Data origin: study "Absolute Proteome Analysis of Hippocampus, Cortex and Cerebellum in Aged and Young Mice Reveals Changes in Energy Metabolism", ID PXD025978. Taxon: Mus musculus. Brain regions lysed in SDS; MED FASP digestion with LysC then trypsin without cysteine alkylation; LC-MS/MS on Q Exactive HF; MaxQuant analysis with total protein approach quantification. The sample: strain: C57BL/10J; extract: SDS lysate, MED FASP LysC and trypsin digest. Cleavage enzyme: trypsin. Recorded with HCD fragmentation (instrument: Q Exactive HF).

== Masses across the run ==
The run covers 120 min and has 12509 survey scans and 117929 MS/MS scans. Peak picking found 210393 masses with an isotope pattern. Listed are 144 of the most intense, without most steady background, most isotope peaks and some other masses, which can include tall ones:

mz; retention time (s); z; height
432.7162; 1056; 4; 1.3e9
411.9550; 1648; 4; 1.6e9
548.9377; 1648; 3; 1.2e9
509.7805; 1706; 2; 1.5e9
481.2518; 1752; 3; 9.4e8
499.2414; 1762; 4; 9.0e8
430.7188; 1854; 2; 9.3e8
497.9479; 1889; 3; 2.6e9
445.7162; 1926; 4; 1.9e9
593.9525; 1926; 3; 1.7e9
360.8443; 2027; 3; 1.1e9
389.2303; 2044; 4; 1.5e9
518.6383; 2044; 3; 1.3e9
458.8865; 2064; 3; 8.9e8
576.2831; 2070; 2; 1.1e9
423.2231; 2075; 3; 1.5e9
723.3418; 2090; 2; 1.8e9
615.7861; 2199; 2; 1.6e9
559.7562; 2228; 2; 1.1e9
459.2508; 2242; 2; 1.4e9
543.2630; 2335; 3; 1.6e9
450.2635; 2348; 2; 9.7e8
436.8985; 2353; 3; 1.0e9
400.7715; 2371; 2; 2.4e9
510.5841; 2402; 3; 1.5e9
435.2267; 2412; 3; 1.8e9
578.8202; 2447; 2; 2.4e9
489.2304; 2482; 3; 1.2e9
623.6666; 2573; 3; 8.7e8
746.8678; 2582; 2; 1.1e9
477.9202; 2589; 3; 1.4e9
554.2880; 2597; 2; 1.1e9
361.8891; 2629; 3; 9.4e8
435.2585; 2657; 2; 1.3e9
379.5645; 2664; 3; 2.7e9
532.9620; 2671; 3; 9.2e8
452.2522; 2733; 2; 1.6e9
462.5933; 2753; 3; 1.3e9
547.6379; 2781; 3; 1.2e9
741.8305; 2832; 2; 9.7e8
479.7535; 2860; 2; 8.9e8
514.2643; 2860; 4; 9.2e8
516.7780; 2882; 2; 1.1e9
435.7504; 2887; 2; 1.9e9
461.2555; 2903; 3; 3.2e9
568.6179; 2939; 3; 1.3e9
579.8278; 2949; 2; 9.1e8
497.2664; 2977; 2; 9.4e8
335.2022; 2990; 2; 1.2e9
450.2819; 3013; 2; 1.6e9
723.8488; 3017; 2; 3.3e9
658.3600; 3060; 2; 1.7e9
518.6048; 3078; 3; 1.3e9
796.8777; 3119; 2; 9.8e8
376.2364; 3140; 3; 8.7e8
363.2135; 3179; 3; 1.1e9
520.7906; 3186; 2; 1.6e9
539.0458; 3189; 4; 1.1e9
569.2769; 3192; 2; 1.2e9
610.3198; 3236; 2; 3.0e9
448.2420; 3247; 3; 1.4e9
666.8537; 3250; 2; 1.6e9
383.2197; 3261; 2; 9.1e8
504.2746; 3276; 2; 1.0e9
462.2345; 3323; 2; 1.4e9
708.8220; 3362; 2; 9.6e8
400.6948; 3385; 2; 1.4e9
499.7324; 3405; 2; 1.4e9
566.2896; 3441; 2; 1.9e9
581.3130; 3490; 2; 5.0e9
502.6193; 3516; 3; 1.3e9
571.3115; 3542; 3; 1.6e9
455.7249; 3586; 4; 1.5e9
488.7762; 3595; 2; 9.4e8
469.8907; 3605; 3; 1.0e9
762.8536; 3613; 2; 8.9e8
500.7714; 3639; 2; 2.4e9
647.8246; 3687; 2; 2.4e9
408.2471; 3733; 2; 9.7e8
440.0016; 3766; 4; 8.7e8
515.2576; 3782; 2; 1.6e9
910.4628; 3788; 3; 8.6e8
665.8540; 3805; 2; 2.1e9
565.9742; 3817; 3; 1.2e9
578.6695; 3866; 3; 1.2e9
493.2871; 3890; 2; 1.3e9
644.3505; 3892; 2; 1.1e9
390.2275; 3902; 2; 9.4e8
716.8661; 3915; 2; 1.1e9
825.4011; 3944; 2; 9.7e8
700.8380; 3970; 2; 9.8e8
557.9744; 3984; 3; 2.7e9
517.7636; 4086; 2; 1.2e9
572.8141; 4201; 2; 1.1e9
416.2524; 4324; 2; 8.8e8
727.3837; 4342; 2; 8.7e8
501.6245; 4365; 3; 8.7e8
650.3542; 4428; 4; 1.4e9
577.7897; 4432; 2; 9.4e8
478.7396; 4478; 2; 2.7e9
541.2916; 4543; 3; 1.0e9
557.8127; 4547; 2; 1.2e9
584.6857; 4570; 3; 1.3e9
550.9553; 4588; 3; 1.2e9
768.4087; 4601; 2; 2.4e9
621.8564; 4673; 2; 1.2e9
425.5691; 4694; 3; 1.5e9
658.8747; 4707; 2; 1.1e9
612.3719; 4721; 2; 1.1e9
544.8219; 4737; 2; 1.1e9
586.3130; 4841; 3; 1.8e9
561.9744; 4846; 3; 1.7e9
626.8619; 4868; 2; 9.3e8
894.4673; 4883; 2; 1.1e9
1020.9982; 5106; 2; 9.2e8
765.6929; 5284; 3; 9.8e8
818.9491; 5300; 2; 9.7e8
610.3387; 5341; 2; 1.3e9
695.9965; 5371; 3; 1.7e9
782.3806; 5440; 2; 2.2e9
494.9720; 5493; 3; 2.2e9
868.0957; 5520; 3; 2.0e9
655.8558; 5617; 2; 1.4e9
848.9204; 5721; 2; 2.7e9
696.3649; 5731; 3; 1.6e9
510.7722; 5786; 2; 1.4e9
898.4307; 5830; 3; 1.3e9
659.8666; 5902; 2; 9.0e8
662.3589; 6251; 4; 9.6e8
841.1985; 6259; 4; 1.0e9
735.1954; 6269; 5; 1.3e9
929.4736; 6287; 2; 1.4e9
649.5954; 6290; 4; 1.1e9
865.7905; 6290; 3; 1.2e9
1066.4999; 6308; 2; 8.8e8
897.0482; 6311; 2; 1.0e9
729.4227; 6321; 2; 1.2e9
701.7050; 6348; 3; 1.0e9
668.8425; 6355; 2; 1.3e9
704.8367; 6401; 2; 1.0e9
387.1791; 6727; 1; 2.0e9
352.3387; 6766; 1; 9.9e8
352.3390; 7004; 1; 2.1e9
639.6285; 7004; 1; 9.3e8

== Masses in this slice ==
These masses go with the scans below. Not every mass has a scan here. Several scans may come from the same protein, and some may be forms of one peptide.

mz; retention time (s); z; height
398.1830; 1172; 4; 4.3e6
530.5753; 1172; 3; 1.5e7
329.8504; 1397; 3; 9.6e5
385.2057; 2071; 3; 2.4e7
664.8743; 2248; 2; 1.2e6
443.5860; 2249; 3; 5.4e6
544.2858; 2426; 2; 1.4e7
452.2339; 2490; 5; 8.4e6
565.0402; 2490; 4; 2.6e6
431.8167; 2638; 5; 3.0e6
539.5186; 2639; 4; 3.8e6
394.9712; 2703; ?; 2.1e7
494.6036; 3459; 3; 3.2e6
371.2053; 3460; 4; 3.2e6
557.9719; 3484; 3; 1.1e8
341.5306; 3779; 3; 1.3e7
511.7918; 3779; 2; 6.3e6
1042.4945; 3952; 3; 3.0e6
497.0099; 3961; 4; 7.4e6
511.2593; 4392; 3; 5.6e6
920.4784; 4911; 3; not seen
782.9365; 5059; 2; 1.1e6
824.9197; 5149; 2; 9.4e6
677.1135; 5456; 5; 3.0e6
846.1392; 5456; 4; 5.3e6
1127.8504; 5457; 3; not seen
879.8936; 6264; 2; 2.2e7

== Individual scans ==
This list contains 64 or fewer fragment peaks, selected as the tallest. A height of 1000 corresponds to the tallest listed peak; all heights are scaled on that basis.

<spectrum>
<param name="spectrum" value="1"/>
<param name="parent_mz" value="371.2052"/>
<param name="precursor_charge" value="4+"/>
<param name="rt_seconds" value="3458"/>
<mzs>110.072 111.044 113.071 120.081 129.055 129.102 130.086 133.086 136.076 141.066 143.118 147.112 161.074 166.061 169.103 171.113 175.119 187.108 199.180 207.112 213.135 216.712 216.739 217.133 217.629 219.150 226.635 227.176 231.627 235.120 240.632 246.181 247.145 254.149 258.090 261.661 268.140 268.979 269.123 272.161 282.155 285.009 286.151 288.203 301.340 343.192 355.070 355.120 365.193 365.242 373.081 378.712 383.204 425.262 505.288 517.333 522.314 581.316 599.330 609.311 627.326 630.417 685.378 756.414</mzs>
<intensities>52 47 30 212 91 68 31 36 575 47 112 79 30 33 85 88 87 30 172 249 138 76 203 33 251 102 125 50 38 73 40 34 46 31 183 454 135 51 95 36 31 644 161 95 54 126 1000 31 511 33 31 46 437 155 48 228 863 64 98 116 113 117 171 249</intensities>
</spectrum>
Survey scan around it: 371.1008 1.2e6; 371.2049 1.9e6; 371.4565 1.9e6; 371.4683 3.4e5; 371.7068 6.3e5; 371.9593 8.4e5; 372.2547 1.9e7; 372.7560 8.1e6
Possible identities:
- ERPPFVAYPHLR (99%)
From: Cytochrome c oxidase subunit 6A1, mitochondrial (Cox6a1, P43024)
Marked peaks:
m/z 110.072: immonium H
m/z 120.081: immonium F
m/z 136.076: immonium Y
m/z 143.118: VA-CO internal
m/z 171.113: VA internal
m/z 175.119: y1
m/z 213.135: y3++
m/z 219.150: FV-CO internal
m/z 231.627: b4-H2O++
m/z 235.120: PH internal
m/z 240.632: b4++
m/z 247.145: FV internal
m/z 261.661: y4++
m/z 268.140: b2-H2O
m/z 269.123: b2-NH3
m/z 286.151: b2
m/z 288.203: y2
m/z 343.192: y5++
m/z 365.193: b3-H2O
m/z 378.712: y6++
m/z 383.204: b3
m/z 425.262: y3
m/z 505.288: y4-NH3
m/z 522.314: y4
m/z 599.330: a5
m/z 609.311: b5-H2O
m/z 627.326: b5
m/z 685.378: y5
m/z 756.414: y6

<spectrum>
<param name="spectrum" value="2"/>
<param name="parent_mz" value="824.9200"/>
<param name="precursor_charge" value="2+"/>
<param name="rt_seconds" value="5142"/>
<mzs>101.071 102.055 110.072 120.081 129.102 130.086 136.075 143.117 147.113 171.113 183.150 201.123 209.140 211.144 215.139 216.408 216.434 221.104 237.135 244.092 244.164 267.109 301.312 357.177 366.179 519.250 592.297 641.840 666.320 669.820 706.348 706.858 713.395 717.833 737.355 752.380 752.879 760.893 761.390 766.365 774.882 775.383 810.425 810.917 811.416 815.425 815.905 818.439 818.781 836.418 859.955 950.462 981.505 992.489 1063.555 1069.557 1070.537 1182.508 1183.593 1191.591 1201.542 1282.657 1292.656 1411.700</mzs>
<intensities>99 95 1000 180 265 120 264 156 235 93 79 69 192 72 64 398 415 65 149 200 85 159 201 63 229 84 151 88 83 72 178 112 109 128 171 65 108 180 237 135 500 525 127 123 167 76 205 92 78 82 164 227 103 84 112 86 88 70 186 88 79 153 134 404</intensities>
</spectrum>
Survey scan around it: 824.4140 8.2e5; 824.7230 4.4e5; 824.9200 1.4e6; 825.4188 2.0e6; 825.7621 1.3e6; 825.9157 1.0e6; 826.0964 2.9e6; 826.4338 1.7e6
Possible identities:
- DGALTQLNVAFSREQ (99%)
From: NADPH--cytochrome P450 reductase (Por, P37040)
Marked peaks:
m/z 101.071: immonium Q
m/z 102.055: immonium E
m/z 120.081: immonium F
m/z 244.092: b3
m/z 357.177: b4
m/z 519.250: y4
m/z 666.320: y5
m/z 737.355: y6
m/z 815.905: p-H2O++
m/z 836.418: y7
m/z 950.462: y8
m/z 1063.555: y9
m/z 1191.591: y10
m/z 1292.656: y11

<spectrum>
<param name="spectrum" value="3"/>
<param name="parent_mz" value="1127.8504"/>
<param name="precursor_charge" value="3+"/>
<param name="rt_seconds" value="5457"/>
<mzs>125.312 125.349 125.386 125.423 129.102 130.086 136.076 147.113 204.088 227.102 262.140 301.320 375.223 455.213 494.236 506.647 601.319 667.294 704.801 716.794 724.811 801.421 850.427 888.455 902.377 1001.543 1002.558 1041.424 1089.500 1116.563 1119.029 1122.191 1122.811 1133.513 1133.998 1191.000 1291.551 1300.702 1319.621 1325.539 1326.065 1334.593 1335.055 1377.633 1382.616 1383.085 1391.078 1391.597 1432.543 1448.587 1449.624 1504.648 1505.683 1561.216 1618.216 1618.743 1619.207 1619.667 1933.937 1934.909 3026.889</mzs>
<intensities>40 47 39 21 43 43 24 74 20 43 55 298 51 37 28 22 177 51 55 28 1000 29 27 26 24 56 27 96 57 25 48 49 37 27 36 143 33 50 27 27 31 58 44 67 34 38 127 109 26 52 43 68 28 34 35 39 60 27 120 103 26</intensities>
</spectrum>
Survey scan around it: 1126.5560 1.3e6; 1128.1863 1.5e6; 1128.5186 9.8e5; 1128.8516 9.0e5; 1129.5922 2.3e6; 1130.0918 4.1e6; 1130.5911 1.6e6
Possible identities:
- DAHRYGMRGMSADPEEYDLADLSSLPEIDK (90%)
From: NADPH--cytochrome P450 reductase (Por, P37040)
Marked peaks:
m/z 129.102: y1-H2O
m/z 130.086: y1-NH3
m/z 136.076: immonium Y
m/z 147.113: y1
m/z 227.102: PE internal
m/z 262.140: y2
m/z 375.223: y3
m/z 455.213: PEID internal
m/z 494.236: b8++
m/z 601.319: y5
m/z 667.294: b12++
m/z 724.811: b13++
m/z 801.421: y7
m/z 888.455: y8
m/z 902.377: b16++
m/z 1001.543: y9
m/z 1041.424: b18++
m/z 1089.500: y29+++
m/z 1116.563: y10
m/z 1122.191: p-NH3+++
m/z 1191.000: b21++
m/z 1300.702: y12
m/z 1326.065: b24-NH3++
m/z 1334.593: b24++
m/z 1382.616: b25-NH3++
m/z 1618.216: b29++
m/z 1933.937: y17

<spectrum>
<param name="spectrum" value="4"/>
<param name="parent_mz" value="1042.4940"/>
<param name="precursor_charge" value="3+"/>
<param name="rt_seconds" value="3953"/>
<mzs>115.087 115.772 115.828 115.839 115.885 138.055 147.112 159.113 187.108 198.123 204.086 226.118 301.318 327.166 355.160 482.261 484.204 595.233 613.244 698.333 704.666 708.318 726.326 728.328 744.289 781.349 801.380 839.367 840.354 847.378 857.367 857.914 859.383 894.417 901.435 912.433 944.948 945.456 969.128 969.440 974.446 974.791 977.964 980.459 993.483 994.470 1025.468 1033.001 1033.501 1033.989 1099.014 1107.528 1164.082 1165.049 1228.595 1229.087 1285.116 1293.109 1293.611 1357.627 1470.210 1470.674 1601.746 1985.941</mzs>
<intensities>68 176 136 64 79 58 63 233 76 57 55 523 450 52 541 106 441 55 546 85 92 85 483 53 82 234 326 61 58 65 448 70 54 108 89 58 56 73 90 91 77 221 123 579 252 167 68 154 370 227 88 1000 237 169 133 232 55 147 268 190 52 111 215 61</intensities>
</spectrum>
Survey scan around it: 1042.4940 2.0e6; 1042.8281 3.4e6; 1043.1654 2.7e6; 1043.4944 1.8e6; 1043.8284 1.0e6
Possible identities:
- SVPQEEEIMPPSSLPSNNSRVGPNSSEEK (90%)
From: Fragile X messenger ribonucleoprotein 1 (Fmr1, P35922)
Marked peaks:
m/z 147.112: y1
m/z 159.113: a2
m/z 187.108: b2
m/z 355.160: PQE internal
m/z 482.261: PPSSL internal
m/z 484.204: PQEE internal
m/z 613.244: PQEEE internal
m/z 726.326: PQEEEI internal
m/z 781.349: b7-H2O
m/z 801.380: y15++
m/z 847.378: y8
m/z 857.914: y16++
m/z 894.417: b8-H2O
m/z 901.435: y17++
m/z 912.433: b8
m/z 944.948: y18++
m/z 945.456: y18++ 13C
m/z 980.459: y27+++
m/z 993.483: y19++
m/z 1025.468: b9-H2O
m/z 1033.001: y20-H2O++
m/z 1033.501: y20-NH3++
m/z 1099.014: y21-NH3++
m/z 1107.528: y21++
m/z 1164.082: y22++
m/z 1228.595: y23++
m/z 1229.087: y23++ 13C
m/z 1293.109: y24++
m/z 1293.611: y24++ 13C
m/z 1357.627: y25++
m/z 1470.210: y27++
m/z 1601.746: y15
m/z 1985.941: y19

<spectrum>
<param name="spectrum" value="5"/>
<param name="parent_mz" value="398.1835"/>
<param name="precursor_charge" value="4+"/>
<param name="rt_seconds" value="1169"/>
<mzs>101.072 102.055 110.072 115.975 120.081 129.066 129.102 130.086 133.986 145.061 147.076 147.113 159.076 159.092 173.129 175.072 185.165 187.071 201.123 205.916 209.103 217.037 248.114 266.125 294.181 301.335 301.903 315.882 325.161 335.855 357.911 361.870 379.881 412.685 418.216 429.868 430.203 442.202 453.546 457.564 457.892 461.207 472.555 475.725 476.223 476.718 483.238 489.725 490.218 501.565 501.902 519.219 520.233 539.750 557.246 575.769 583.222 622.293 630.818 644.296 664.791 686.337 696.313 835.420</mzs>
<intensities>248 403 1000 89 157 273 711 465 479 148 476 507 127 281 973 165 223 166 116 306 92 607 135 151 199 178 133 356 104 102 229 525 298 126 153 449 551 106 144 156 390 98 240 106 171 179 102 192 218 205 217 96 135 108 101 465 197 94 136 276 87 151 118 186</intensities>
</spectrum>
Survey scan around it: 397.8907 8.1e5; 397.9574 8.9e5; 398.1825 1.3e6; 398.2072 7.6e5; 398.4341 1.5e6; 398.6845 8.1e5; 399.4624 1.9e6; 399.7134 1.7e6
Possible identities:
- SSGAHGEEGSARMWK (99%)
From: Cytochrome c oxidase subunit 6A1, mitochondrial (Cox6a1, P43024)
Marked peaks:
m/z 102.055: immonium E
m/z 110.072: immonium H
m/z 129.102: y1-H2O
m/z 130.086: y1-NH3
m/z 147.076: a2
m/z 147.113: y1
m/z 159.092: immonium W
m/z 175.072: b2
m/z 266.125: GAH internal
m/z 418.216: y7++
m/z 429.868: y11+++
m/z 430.203: y11+++ 13C
m/z 453.546: y12+++
m/z 472.555: y13+++
m/z 501.565: y14+++
m/z 501.902: y14+++ 13C
m/z 575.769: y10++
m/z 644.296: y11++
m/z 835.420: y7

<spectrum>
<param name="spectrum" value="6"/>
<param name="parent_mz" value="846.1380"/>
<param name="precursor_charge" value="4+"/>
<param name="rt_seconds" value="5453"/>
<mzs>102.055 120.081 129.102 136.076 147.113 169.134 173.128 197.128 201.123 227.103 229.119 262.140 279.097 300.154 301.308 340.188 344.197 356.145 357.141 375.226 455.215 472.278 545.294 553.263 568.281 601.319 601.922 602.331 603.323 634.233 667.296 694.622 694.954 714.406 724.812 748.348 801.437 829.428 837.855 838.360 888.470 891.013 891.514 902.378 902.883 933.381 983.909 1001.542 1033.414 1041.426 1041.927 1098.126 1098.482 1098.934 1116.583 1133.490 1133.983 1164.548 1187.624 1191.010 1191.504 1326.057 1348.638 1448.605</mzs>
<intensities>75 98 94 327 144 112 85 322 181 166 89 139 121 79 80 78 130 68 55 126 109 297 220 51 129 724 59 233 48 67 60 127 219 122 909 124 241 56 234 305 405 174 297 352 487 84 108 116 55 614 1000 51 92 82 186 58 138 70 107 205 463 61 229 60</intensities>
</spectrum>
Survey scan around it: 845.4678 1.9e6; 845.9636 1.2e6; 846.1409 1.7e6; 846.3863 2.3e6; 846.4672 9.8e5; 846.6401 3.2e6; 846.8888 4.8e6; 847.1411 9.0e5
The same neutral mass as scan 3, at another charge and at about the same time. The peaks in common include scan 3's y1, y2, y3, y5, y7, y8, y9 and y10.
Possible identities:
- DAHRYGMRGMSADPEEYDLADLSSLPEIDK (99%)
From: NADPH--cytochrome P450 reductase (Por, P37040)
Marked peaks:
m/z 102.055: immonium E
m/z 129.102: y1-H2O
m/z 136.076: immonium Y
m/z 147.113: y1
m/z 173.128: LS-CO internal
m/z 201.123: LS internal
m/z 227.103: PE internal
m/z 229.119: DL internal
m/z 262.140: y2
m/z 279.097: YD internal
m/z 300.154: DLA internal
m/z 340.188: LPE internal
m/z 356.145: PEE internal
m/z 375.226: y3
m/z 455.215: PEID internal
m/z 601.319: y5
m/z 601.922: b16+++
m/z 634.233: PEEYD internal
m/z 667.296: b12++
m/z 694.622: b18+++
m/z 694.954: b18+++ 13C
m/z 714.406: y6
m/z 724.812: b13++
m/z 801.437: y7
m/z 837.855: b15++
m/z 838.360: b15++ 13C
m/z 888.470: y8
m/z 902.378: b16++
m/z 902.883: b16++ 13C
m/z 983.909: b17++
m/z 1001.542: y9
m/z 1041.426: b18++
m/z 1041.927: b18++ 13C
m/z 1116.583: y10
m/z 1133.490: b20++
m/z 1133.983: b20++ 13C
m/z 1187.624: y11
m/z 1191.010: b21++
m/z 1191.504: b21++ 13C
m/z 1326.057: b24-NH3++
m/z 1448.605: b13

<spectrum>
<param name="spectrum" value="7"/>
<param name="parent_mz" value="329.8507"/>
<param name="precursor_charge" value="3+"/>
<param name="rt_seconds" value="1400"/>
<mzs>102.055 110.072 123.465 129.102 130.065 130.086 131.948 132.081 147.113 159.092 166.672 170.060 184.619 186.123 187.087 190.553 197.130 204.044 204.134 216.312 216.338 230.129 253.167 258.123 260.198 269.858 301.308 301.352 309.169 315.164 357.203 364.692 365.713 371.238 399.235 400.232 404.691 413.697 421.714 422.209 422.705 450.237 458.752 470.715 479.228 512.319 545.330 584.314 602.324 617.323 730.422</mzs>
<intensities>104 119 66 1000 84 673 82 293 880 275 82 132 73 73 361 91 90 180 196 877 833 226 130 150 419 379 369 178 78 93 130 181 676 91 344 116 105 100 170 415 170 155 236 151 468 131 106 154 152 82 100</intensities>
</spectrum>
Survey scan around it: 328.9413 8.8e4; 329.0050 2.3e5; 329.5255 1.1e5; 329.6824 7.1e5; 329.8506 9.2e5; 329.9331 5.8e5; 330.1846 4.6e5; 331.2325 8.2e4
Possible identities:
- AWLREQGK (90%)
From: NADPH--cytochrome P450 reductase (Por, P37040)
Marked peaks:
m/z 102.055: immonium E
m/z 129.102: y1-H2O
m/z 130.086: y1-NH3
m/z 147.113: y1
m/z 159.092: immonium W
m/z 186.123: y2-H2O
m/z 204.134: y2
m/z 230.129: a2
m/z 258.123: b2
m/z 309.169: y5++
m/z 315.164: y3-NH3
m/z 357.203: y6-NH3++
m/z 365.713: y6++
m/z 399.235: LRE internal
m/z 450.237: y7-NH3++
m/z 458.752: y7++
m/z 730.422: y6

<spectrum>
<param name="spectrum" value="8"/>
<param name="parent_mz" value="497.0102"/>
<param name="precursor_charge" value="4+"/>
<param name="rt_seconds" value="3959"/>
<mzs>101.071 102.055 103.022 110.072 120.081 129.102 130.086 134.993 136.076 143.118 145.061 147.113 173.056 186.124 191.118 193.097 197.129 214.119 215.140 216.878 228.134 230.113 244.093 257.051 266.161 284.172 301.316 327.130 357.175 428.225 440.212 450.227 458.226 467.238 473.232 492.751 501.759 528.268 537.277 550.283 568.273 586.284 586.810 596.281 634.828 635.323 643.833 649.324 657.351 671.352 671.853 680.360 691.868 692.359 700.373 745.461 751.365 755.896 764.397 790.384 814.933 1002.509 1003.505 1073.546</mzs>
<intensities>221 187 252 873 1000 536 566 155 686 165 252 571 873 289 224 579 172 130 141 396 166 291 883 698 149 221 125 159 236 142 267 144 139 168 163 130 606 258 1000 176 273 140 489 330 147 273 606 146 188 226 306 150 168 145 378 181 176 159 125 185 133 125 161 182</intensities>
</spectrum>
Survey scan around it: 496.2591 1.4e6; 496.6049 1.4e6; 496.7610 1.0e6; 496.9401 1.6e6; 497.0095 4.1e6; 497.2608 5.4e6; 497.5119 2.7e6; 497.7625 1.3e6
Relative to scan 2, the neutral mass is about 336.19 Da heavier. The peaks in common include scan 2's b3 and b4. Moved by the same mass: scan 2's y5 to 1002.509 (y8 here), y6 to 1073.546 (y9 here).
Possible identities:
- DGALTQLNVAFSREQAHK (99%)
From: NADPH--cytochrome P450 reductase (Por, P37040)
Marked peaks:
m/z 101.071: immonium Q
m/z 102.055: immonium E
m/z 110.072: immonium H
m/z 120.081: immonium F
m/z 129.102: y1-H2O
m/z 130.086: y1-NH3
m/z 145.061: a2
m/z 147.113: y1
m/z 173.056: b2
m/z 186.124: NV-CO internal
m/z 197.129: LT-H2O internal
m/z 214.119: NV internal
m/z 215.140: LT internal
m/z 228.134: LN internal
m/z 230.113: TQ internal
m/z 244.093: b3
m/z 266.161: y2-H2O
m/z 284.172: y2
m/z 357.175: b4
m/z 428.225: y7++
m/z 440.212: b5-H2O
m/z 458.226: b5
m/z 492.751: p-NH3++++
m/z 501.759: y8++
m/z 528.268: y9-H2O++
m/z 537.277: y9++
m/z 568.273: b6-H2O
m/z 586.284: b6
m/z 586.810: y10++
m/z 634.828: y11-H2O++
m/z 635.323: y11-NH3++
m/z 643.833: y11++
m/z 691.868: y12-NH3++
m/z 700.373: y12++
m/z 755.896: y13-NH3++
m/z 764.397: y13++
m/z 814.933: y14++
m/z 1002.509: y8
m/z 1073.546: y9

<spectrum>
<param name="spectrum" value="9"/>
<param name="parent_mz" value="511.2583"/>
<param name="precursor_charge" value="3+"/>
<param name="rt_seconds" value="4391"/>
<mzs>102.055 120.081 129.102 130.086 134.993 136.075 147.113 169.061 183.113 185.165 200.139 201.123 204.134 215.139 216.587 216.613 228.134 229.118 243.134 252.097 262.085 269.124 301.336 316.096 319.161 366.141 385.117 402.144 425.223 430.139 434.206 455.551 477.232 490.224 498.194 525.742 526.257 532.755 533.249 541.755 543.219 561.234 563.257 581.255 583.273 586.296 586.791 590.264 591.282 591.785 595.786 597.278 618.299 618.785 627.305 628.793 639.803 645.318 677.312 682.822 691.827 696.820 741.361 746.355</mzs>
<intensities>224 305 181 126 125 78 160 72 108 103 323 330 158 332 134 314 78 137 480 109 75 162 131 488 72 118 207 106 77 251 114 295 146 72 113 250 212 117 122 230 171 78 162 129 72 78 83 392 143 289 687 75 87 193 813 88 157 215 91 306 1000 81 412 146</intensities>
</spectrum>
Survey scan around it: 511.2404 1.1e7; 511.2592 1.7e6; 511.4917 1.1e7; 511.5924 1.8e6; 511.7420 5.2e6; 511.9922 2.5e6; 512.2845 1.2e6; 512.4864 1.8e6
Possible identities:
- LEVPEDLRQMCAK (90%)
From: Fragile X messenger ribonucleoprotein 1 (Fmr1, P35922)
Marked peaks:
m/z 102.055: immonium E
m/z 129.102: y1-H2O
m/z 130.086: y1-NH3
m/z 147.113: y1
m/z 200.139: y2-H2O
m/z 201.123: y2-NH3
m/z 215.139: a2
m/z 243.134: b2
m/z 425.223: y7++
m/z 595.786: y10++
m/z 645.318: y11++

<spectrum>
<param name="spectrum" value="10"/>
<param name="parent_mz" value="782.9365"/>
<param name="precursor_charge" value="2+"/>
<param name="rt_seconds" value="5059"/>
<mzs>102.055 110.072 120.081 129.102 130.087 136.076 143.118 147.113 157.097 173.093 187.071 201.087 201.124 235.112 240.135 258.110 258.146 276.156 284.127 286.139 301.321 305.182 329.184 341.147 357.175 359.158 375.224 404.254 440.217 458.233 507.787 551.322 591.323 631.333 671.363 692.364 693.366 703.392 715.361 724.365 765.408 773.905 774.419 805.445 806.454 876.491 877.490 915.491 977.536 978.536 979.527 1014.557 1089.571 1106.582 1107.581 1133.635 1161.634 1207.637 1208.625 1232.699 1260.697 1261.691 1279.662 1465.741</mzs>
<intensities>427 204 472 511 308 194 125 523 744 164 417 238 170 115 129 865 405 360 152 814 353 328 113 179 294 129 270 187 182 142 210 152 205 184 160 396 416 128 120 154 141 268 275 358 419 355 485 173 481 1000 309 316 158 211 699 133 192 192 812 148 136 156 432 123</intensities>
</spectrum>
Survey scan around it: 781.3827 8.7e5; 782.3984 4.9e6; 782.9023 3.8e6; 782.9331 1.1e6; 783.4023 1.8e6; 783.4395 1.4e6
Possible identities:
- VQRGMVPFVFVGTK (99%)
From: a variant or close relative of Fragile X messenger ribonucleoprotein 1 (Fmr1, P35922)
Marked peaks:
m/z 120.081: immonium F
m/z 129.102: y1-H2O
m/z 130.087: y1-NH3
m/z 147.113: y1
m/z 240.135: VGT-H2O internal
m/z 258.146: VGT internal
m/z 305.182: y3
m/z 404.254: y4
m/z 507.787: b9++
m/z 551.322: y5
m/z 591.323: y11++
m/z 671.363: b6
m/z 774.419: p-NH3++
m/z 876.491: y8-H2O
m/z 877.490: y8-NH3
m/z 915.491: b8
m/z 1014.557: b9
m/z 1107.581: y10-NH3
m/z 1133.635: a10
m/z 1161.634: b10
m/z 1232.699: a11
m/z 1260.697: b11
m/z 1261.691: b11 13C
Probable second peptide in the scan: VGEATETALTCLVEK, 2+, precursor 782.40. Ions: b2 157.097, y2 276.156, b3 286.139, y3 375.224, y6 692.364, y9 977.536, y10 1106.582, y11 1207.637

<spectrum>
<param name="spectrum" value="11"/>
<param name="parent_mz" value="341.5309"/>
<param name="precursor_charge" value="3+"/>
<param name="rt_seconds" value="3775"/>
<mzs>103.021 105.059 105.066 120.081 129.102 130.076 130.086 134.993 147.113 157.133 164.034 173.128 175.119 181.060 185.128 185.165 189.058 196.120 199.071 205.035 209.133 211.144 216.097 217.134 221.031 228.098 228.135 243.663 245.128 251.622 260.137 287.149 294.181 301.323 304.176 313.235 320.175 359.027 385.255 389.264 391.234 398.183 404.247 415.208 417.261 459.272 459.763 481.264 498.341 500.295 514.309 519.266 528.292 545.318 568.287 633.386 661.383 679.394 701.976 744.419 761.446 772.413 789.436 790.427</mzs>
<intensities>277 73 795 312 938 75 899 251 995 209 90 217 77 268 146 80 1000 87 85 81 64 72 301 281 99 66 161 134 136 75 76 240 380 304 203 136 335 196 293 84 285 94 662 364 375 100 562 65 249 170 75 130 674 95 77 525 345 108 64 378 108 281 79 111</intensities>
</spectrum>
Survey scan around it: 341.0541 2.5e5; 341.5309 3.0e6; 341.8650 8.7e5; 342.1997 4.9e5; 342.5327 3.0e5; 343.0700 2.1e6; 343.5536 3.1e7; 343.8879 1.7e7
Possible identities:
- SQFRLPFK (98%)
From: NADPH--cytochrome P450 reductase (Por, P37040)
Marked peaks:
m/z 120.081: immonium F
m/z 129.102: y1-H2O
m/z 130.086: y1-NH3
m/z 147.113: y1
m/z 196.120: y3++
m/z 199.071: b2-NH3
m/z 216.097: b2
m/z 251.622: b4-NH3++
m/z 260.137: b4++
m/z 294.181: y2
m/z 391.234: y3
m/z 404.247: y6++
m/z 417.261: FRL internal
m/z 459.763: y7-NH3++
m/z 514.309: FRLP internal
m/z 519.266: b4
m/z 545.318: QFRL internal

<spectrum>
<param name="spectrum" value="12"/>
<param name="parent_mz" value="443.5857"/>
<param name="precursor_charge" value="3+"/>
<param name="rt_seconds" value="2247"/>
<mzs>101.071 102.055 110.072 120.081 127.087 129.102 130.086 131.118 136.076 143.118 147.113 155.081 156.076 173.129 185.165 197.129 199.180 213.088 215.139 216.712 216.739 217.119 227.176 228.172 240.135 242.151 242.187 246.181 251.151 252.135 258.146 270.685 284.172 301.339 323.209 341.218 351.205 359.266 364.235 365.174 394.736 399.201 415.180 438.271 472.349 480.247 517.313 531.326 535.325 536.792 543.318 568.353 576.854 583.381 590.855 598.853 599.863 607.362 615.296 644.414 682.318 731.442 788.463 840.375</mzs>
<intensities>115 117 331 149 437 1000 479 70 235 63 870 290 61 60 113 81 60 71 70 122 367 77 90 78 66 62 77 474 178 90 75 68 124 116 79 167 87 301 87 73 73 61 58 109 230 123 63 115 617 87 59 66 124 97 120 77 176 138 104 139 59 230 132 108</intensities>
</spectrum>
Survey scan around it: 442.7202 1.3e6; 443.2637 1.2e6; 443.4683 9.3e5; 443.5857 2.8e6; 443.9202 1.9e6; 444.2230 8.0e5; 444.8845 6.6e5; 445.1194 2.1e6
Possible identities:
- IKEEDNQLIVK (99%)
From: CD82 antigen (Cd82, P40237)
Marked peaks:
m/z 101.071: immonium Q
m/z 102.055: immonium E
m/z 129.102: y1-H2O
m/z 130.086: y1-NH3
m/z 147.113: y1
m/z 228.172: y2-H2O
m/z 242.187: b2
m/z 246.181: y2
m/z 359.266: y3
m/z 365.174: b6++
m/z 472.349: y4
m/z 583.381: y5-NH3
m/z 615.296: b5
m/z 840.375: b7-NH3
Probable second peptide in the scan: GPPVPPPPK, 2+, precursor 443.26. Ions: b2 155.081, b3 252.135, y3 341.218, b4 351.205, y4 438.271, y5 535.325, y7 731.442

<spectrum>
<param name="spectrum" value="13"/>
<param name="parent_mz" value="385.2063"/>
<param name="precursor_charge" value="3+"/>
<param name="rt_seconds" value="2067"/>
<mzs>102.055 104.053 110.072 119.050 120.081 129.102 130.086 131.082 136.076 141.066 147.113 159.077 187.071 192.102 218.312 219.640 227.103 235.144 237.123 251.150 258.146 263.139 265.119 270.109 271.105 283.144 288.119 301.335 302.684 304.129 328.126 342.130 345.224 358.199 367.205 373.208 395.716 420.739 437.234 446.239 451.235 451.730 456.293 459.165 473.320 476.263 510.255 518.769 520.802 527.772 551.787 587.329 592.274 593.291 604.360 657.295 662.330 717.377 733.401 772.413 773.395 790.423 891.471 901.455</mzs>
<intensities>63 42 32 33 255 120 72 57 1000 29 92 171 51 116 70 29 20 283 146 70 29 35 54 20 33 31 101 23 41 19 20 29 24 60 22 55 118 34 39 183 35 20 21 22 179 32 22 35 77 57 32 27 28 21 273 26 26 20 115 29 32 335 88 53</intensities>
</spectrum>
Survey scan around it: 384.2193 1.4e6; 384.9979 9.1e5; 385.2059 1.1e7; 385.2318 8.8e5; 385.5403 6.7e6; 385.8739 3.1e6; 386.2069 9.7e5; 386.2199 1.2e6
Possible identities:
- VYTGEMGRLK (99%)
From: NADPH--cytochrome P450 reductase (Por, P37040)
Marked peaks:
m/z 102.055: immonium E
m/z 104.053: immonium M
m/z 129.102: y1-H2O
m/z 130.086: y1-NH3
m/z 131.082: TG-CO internal
m/z 136.076: immonium Y
m/z 141.066: TG-H2O internal
m/z 147.113: y1
m/z 159.077: TG internal
m/z 187.071: GE internal
m/z 235.144: a2
m/z 237.123: YT-CO internal
m/z 263.139: b2
m/z 265.119: YT internal
m/z 270.109: TGE-H2O internal
m/z 288.119: TGE internal
m/z 302.684: y5++
m/z 358.199: y6-H2O++
m/z 367.205: y6++
m/z 395.716: y7++
m/z 437.234: y8-H2O++
m/z 446.239: y8++
m/z 456.293: y4-NH3
m/z 473.320: y4
m/z 518.769: y9-H2O++
m/z 527.772: y9++
m/z 587.329: y5-NH3
m/z 604.360: y5
m/z 733.401: y6
m/z 772.413: y7-H2O
m/z 773.395: y7-NH3
m/z 790.423: y7
m/z 891.471: y8

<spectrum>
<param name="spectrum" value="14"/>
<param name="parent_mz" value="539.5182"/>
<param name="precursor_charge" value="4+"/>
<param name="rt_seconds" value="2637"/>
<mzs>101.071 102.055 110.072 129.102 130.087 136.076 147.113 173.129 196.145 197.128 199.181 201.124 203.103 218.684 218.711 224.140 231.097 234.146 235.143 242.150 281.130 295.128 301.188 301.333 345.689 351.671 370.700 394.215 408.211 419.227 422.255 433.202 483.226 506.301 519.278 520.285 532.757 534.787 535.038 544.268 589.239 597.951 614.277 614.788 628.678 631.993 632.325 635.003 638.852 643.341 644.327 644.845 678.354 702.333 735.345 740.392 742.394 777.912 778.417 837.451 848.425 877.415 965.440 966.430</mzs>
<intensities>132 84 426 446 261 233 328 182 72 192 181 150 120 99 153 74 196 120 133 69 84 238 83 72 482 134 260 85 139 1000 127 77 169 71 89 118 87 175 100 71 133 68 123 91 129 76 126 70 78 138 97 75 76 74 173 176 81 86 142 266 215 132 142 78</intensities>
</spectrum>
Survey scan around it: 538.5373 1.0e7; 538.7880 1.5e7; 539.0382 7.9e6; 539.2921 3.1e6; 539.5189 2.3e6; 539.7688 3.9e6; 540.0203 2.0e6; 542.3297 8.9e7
Possible identities:
- LIHEGGAHIYVCGDARNMAK (90%)
From: NADPH--cytochrome P450 reductase (Por, P37040)
Marked peaks:
m/z 102.055: immonium E
m/z 110.072: immonium H
m/z 129.102: y1-H2O
m/z 130.087: y1-NH3
m/z 136.076: immonium Y
m/z 147.113: y1
m/z 199.181: a2
m/z 201.124: y2-NH3
m/z 345.689: y6++
m/z 408.211: b8++
m/z 483.226: y9++
m/z 532.757: y10++
m/z 597.951: y17+++
m/z 614.277: y11++
m/z 678.354: b7
m/z 965.440: y9

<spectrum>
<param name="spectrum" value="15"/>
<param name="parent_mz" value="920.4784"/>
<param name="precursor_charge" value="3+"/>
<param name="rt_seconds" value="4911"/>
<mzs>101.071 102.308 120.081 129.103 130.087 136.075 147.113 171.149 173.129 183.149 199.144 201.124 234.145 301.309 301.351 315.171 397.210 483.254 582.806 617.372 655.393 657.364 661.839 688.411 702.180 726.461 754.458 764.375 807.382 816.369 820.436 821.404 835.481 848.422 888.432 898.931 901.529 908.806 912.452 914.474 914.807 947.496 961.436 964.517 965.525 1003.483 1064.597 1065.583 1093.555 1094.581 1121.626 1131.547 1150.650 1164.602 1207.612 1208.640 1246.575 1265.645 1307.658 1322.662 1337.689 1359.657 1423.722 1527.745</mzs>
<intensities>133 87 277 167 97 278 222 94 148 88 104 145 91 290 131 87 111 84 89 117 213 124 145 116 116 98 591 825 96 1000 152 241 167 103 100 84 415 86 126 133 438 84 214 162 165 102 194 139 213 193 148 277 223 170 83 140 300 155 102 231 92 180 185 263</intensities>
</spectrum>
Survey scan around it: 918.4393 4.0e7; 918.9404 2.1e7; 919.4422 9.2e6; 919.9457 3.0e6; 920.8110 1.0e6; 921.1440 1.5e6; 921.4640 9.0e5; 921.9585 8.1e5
Possible identities:
- TGRNIIVFYGSQTGTAEEFANRLSK (99%)
From: NADPH--cytochrome P450 reductase (Por, P37040)
Marked peaks:
m/z 101.071: immonium Q
m/z 120.081: immonium F
m/z 129.103: y1-H2O
m/z 130.087: y1-NH3
m/z 136.075: immonium Y
m/z 147.113: y1
m/z 173.129: LS-CO internal
m/z 201.124: LS internal
m/z 234.145: y2
m/z 582.806: y10++
m/z 617.372: y5
m/z 655.393: b6
m/z 661.839: y12++
m/z 688.411: y6
m/z 726.461: a7
m/z 754.458: b7
m/z 835.481: y7
m/z 848.422: y16++
m/z 901.529: b8
m/z 914.474: p-H2O+++
m/z 914.807: p-NH3+++
m/z 947.496: y8-NH3
m/z 964.517: y8
m/z 965.525: y8 13C
m/z 1003.483: y18++
m/z 1064.597: b9
m/z 1093.555: y9
m/z 1121.626: b10
m/z 1164.602: y10
m/z 1208.640: b11
m/z 1265.645: y11
m/z 1322.662: y12
m/z 1423.722: y13

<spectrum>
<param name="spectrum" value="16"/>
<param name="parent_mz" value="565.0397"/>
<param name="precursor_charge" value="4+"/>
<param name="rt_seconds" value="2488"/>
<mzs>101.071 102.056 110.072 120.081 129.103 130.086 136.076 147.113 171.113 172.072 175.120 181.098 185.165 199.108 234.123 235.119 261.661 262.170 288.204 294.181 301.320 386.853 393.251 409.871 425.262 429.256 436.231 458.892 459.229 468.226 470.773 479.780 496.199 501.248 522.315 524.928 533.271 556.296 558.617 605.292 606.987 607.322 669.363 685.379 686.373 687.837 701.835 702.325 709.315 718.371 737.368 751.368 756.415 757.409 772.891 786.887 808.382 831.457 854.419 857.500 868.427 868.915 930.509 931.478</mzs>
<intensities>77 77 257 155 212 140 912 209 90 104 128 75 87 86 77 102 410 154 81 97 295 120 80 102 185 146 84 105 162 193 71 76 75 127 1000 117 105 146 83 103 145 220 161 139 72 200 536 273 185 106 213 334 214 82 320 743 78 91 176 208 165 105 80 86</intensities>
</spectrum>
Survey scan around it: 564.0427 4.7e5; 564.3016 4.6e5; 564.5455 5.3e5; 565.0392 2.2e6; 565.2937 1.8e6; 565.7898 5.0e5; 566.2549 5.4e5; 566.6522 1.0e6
Compared with scan 1, this peptide measures about 775.34 Da heavier. The peaks in common include scan 1's y1, y2, y3, y4, y4++, y5 and y6.
Possible identities:
- SRHEEHERPPFVAYPHLR (90%)
From: Cytochrome c oxidase subunit 6A1, mitochondrial (Cox6a1, P43024)
Marked peaks:
m/z 102.056: immonium E
m/z 110.072: immonium H
m/z 120.081: immonium F
m/z 136.076: immonium Y
m/z 171.113: VA internal
m/z 175.120: y1
m/z 235.119: PH internal
m/z 261.661: y4++
m/z 288.204: y2
m/z 386.853: b9+++
m/z 425.262: y3
m/z 468.226: b11+++
m/z 501.248: b12+++
m/z 522.315: y4
m/z 524.928: b13+++
m/z 685.379: y5
m/z 701.835: b11++
m/z 751.368: b12++
m/z 756.415: y6
m/z 786.887: b13++
m/z 868.427: b14++

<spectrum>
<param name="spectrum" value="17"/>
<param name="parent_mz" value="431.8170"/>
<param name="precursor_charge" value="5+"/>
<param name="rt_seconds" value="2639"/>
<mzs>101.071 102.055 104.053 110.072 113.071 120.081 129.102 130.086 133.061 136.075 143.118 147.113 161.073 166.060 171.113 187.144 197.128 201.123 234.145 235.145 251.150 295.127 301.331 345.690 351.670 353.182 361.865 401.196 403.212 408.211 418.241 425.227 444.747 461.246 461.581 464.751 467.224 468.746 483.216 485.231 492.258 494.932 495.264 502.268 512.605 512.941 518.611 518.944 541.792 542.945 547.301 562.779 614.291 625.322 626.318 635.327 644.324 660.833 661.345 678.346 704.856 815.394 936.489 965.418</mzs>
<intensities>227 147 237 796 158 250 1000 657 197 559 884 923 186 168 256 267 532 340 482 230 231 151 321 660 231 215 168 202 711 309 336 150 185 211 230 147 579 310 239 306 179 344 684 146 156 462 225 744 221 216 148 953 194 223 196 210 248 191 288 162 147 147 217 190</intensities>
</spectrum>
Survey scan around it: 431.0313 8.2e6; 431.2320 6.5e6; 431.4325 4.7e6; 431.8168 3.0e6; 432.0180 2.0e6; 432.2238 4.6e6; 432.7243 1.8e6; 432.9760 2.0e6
Same neutral mass as scan 14, at another charge and at about the same time. The peaks in common include that scan's b7, b8++, y1, y6++, y9++ and y11++.
Possible identities:
- LIHEGGAHIYVCGDARNMAK (90%)
From: NADPH--cytochrome P450 reductase (Por, P37040)
Marked peaks:
m/z 102.055: immonium E
m/z 104.053: immonium M
m/z 110.072: immonium H
m/z 129.102: y1-H2O
m/z 130.086: y1-NH3
m/z 136.075: immonium Y
m/z 147.113: y1
m/z 201.123: y2-NH3
m/z 345.690: y6++
m/z 408.211: b8++
m/z 464.751: b9++
m/z 483.216: y9++
m/z 614.291: y11++
m/z 678.346: b7
m/z 965.418: y9

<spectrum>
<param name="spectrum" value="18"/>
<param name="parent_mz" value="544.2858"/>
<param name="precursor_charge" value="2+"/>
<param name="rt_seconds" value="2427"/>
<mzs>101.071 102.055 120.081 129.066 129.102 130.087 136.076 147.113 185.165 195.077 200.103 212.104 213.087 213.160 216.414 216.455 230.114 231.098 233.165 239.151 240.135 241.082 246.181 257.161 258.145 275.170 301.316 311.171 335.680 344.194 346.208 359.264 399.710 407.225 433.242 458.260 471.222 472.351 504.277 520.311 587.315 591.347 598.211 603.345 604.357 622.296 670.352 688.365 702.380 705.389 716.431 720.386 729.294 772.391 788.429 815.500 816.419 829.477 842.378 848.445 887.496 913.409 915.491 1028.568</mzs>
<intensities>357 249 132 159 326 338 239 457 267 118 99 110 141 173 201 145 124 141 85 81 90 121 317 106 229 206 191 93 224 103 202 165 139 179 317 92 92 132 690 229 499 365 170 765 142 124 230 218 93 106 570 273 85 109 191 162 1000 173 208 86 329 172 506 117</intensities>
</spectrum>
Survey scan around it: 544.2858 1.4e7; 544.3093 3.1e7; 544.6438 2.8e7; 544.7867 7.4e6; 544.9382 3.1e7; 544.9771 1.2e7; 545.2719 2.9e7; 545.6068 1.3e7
Compared with scan 12, the neutral mass is about 241.18 Da lighter. Recurring here: that scan's y1, y2, y3 and y4.
Possible identities:
- EEDNQLIVK (99%)
From: CD82 antigen (Cd82, P40237)
Marked peaks:
m/z 101.071: immonium Q
m/z 102.055: a1
m/z 129.102: y1-H2O
m/z 130.087: y1-NH3
m/z 147.113: y1
m/z 231.098: a2
m/z 241.082: b2-H2O
m/z 246.181: y2
m/z 359.264: y3
m/z 472.351: y4
m/z 598.211: b5-H2O
m/z 829.477: y7
m/z 842.378: b7
Probable second peptide in the scan: VRTTETQVLVASAQK, 3+, precursor 544.31. Ions: y2 275.170, y3 346.208, y4 433.242, y5 504.277, b5 587.315, y6 603.345, b6 688.365, y7 716.431, y8 815.500, b7 816.419, b8 915.491, b9 1028.568

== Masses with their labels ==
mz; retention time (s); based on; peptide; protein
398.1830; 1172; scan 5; SSGAHGEEGSARMWK; Cox6a1
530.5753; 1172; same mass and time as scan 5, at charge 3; SSGAHGEEGSARMWK; Cox6a1
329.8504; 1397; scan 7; AWLREQGK; Por
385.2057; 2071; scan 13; VYTGEMGRLK; Por
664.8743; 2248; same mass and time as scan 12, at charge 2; IKEEDNQLIVK; Cd82
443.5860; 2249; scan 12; IKEEDNQLIVK; Cd82
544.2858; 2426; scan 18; EEDNQLIVK; Cd82
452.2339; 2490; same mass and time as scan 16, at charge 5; SRHEEHERPPFVAYPHLR; Cox6a1
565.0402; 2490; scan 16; SRHEEHERPPFVAYPHLR; Cox6a1
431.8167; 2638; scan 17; LIHEGGAHIYVCGDARNMAK; Por
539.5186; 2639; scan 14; LIHEGGAHIYVCGDARNMAK; Por
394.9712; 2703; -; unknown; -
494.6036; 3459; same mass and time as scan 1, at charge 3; ERPPFVAYPHLR; Cox6a1
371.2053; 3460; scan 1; ERPPFVAYPHLR; Cox6a1
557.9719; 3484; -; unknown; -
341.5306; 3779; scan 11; SQFRLPFK; Por
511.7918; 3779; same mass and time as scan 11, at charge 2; SQFRLPFK; Por
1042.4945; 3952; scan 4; SVPQEEEIMPPSSLPSNNSRVGPNSSEEK; Fmr1
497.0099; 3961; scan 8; DGALTQLNVAFSREQAHK; Por
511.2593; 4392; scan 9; LEVPEDLRQMCAK; Fmr1
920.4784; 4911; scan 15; TGRNIIVFYGSQTGTAEEFANRLSK; Por
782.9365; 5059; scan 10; VQRGMVPFVFVGTK; a variant or close relative of Fmr1
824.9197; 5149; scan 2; DGALTQLNVAFSREQ; Por
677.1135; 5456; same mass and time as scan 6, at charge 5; DAHRYGMRGMSADPEEYDLADLSSLPEIDK; Por
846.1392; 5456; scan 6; DAHRYGMRGMSADPEEYDLADLSSLPEIDK; Por
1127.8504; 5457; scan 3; DAHRYGMRGMSADPEEYDLADLSSLPEIDK; Por
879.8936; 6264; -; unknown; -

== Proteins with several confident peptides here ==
- Scans 1, 5 and 16: 3 peptides of Cytochrome c oxidase subunit 6A1, mitochondrial (Cox6a1, P43024). These scans cover residues 27-41 and 63-80 of its 111 residues.
- Scans 2, 3, 6, 7, 8, 11, 13, 14, 15 and 17: 8 peptides of NADPH--cytochrome P450 reductase (Por, P37040). These scans cover residues 76-130, 258-267, 516-523, 548-555, 585-602 and 619-638 of its 678 residues.
- Scans 4, 9 and 10: 3 peptides of Fragile X messenger ribonucleoprotein 1 (Fmr1, P35922) or of its close relatives.
- Scans 12 and 18: 2 peptides of CD82 antigen (Cd82, P40237). These scans cover residues 179-189 of its 266 residues.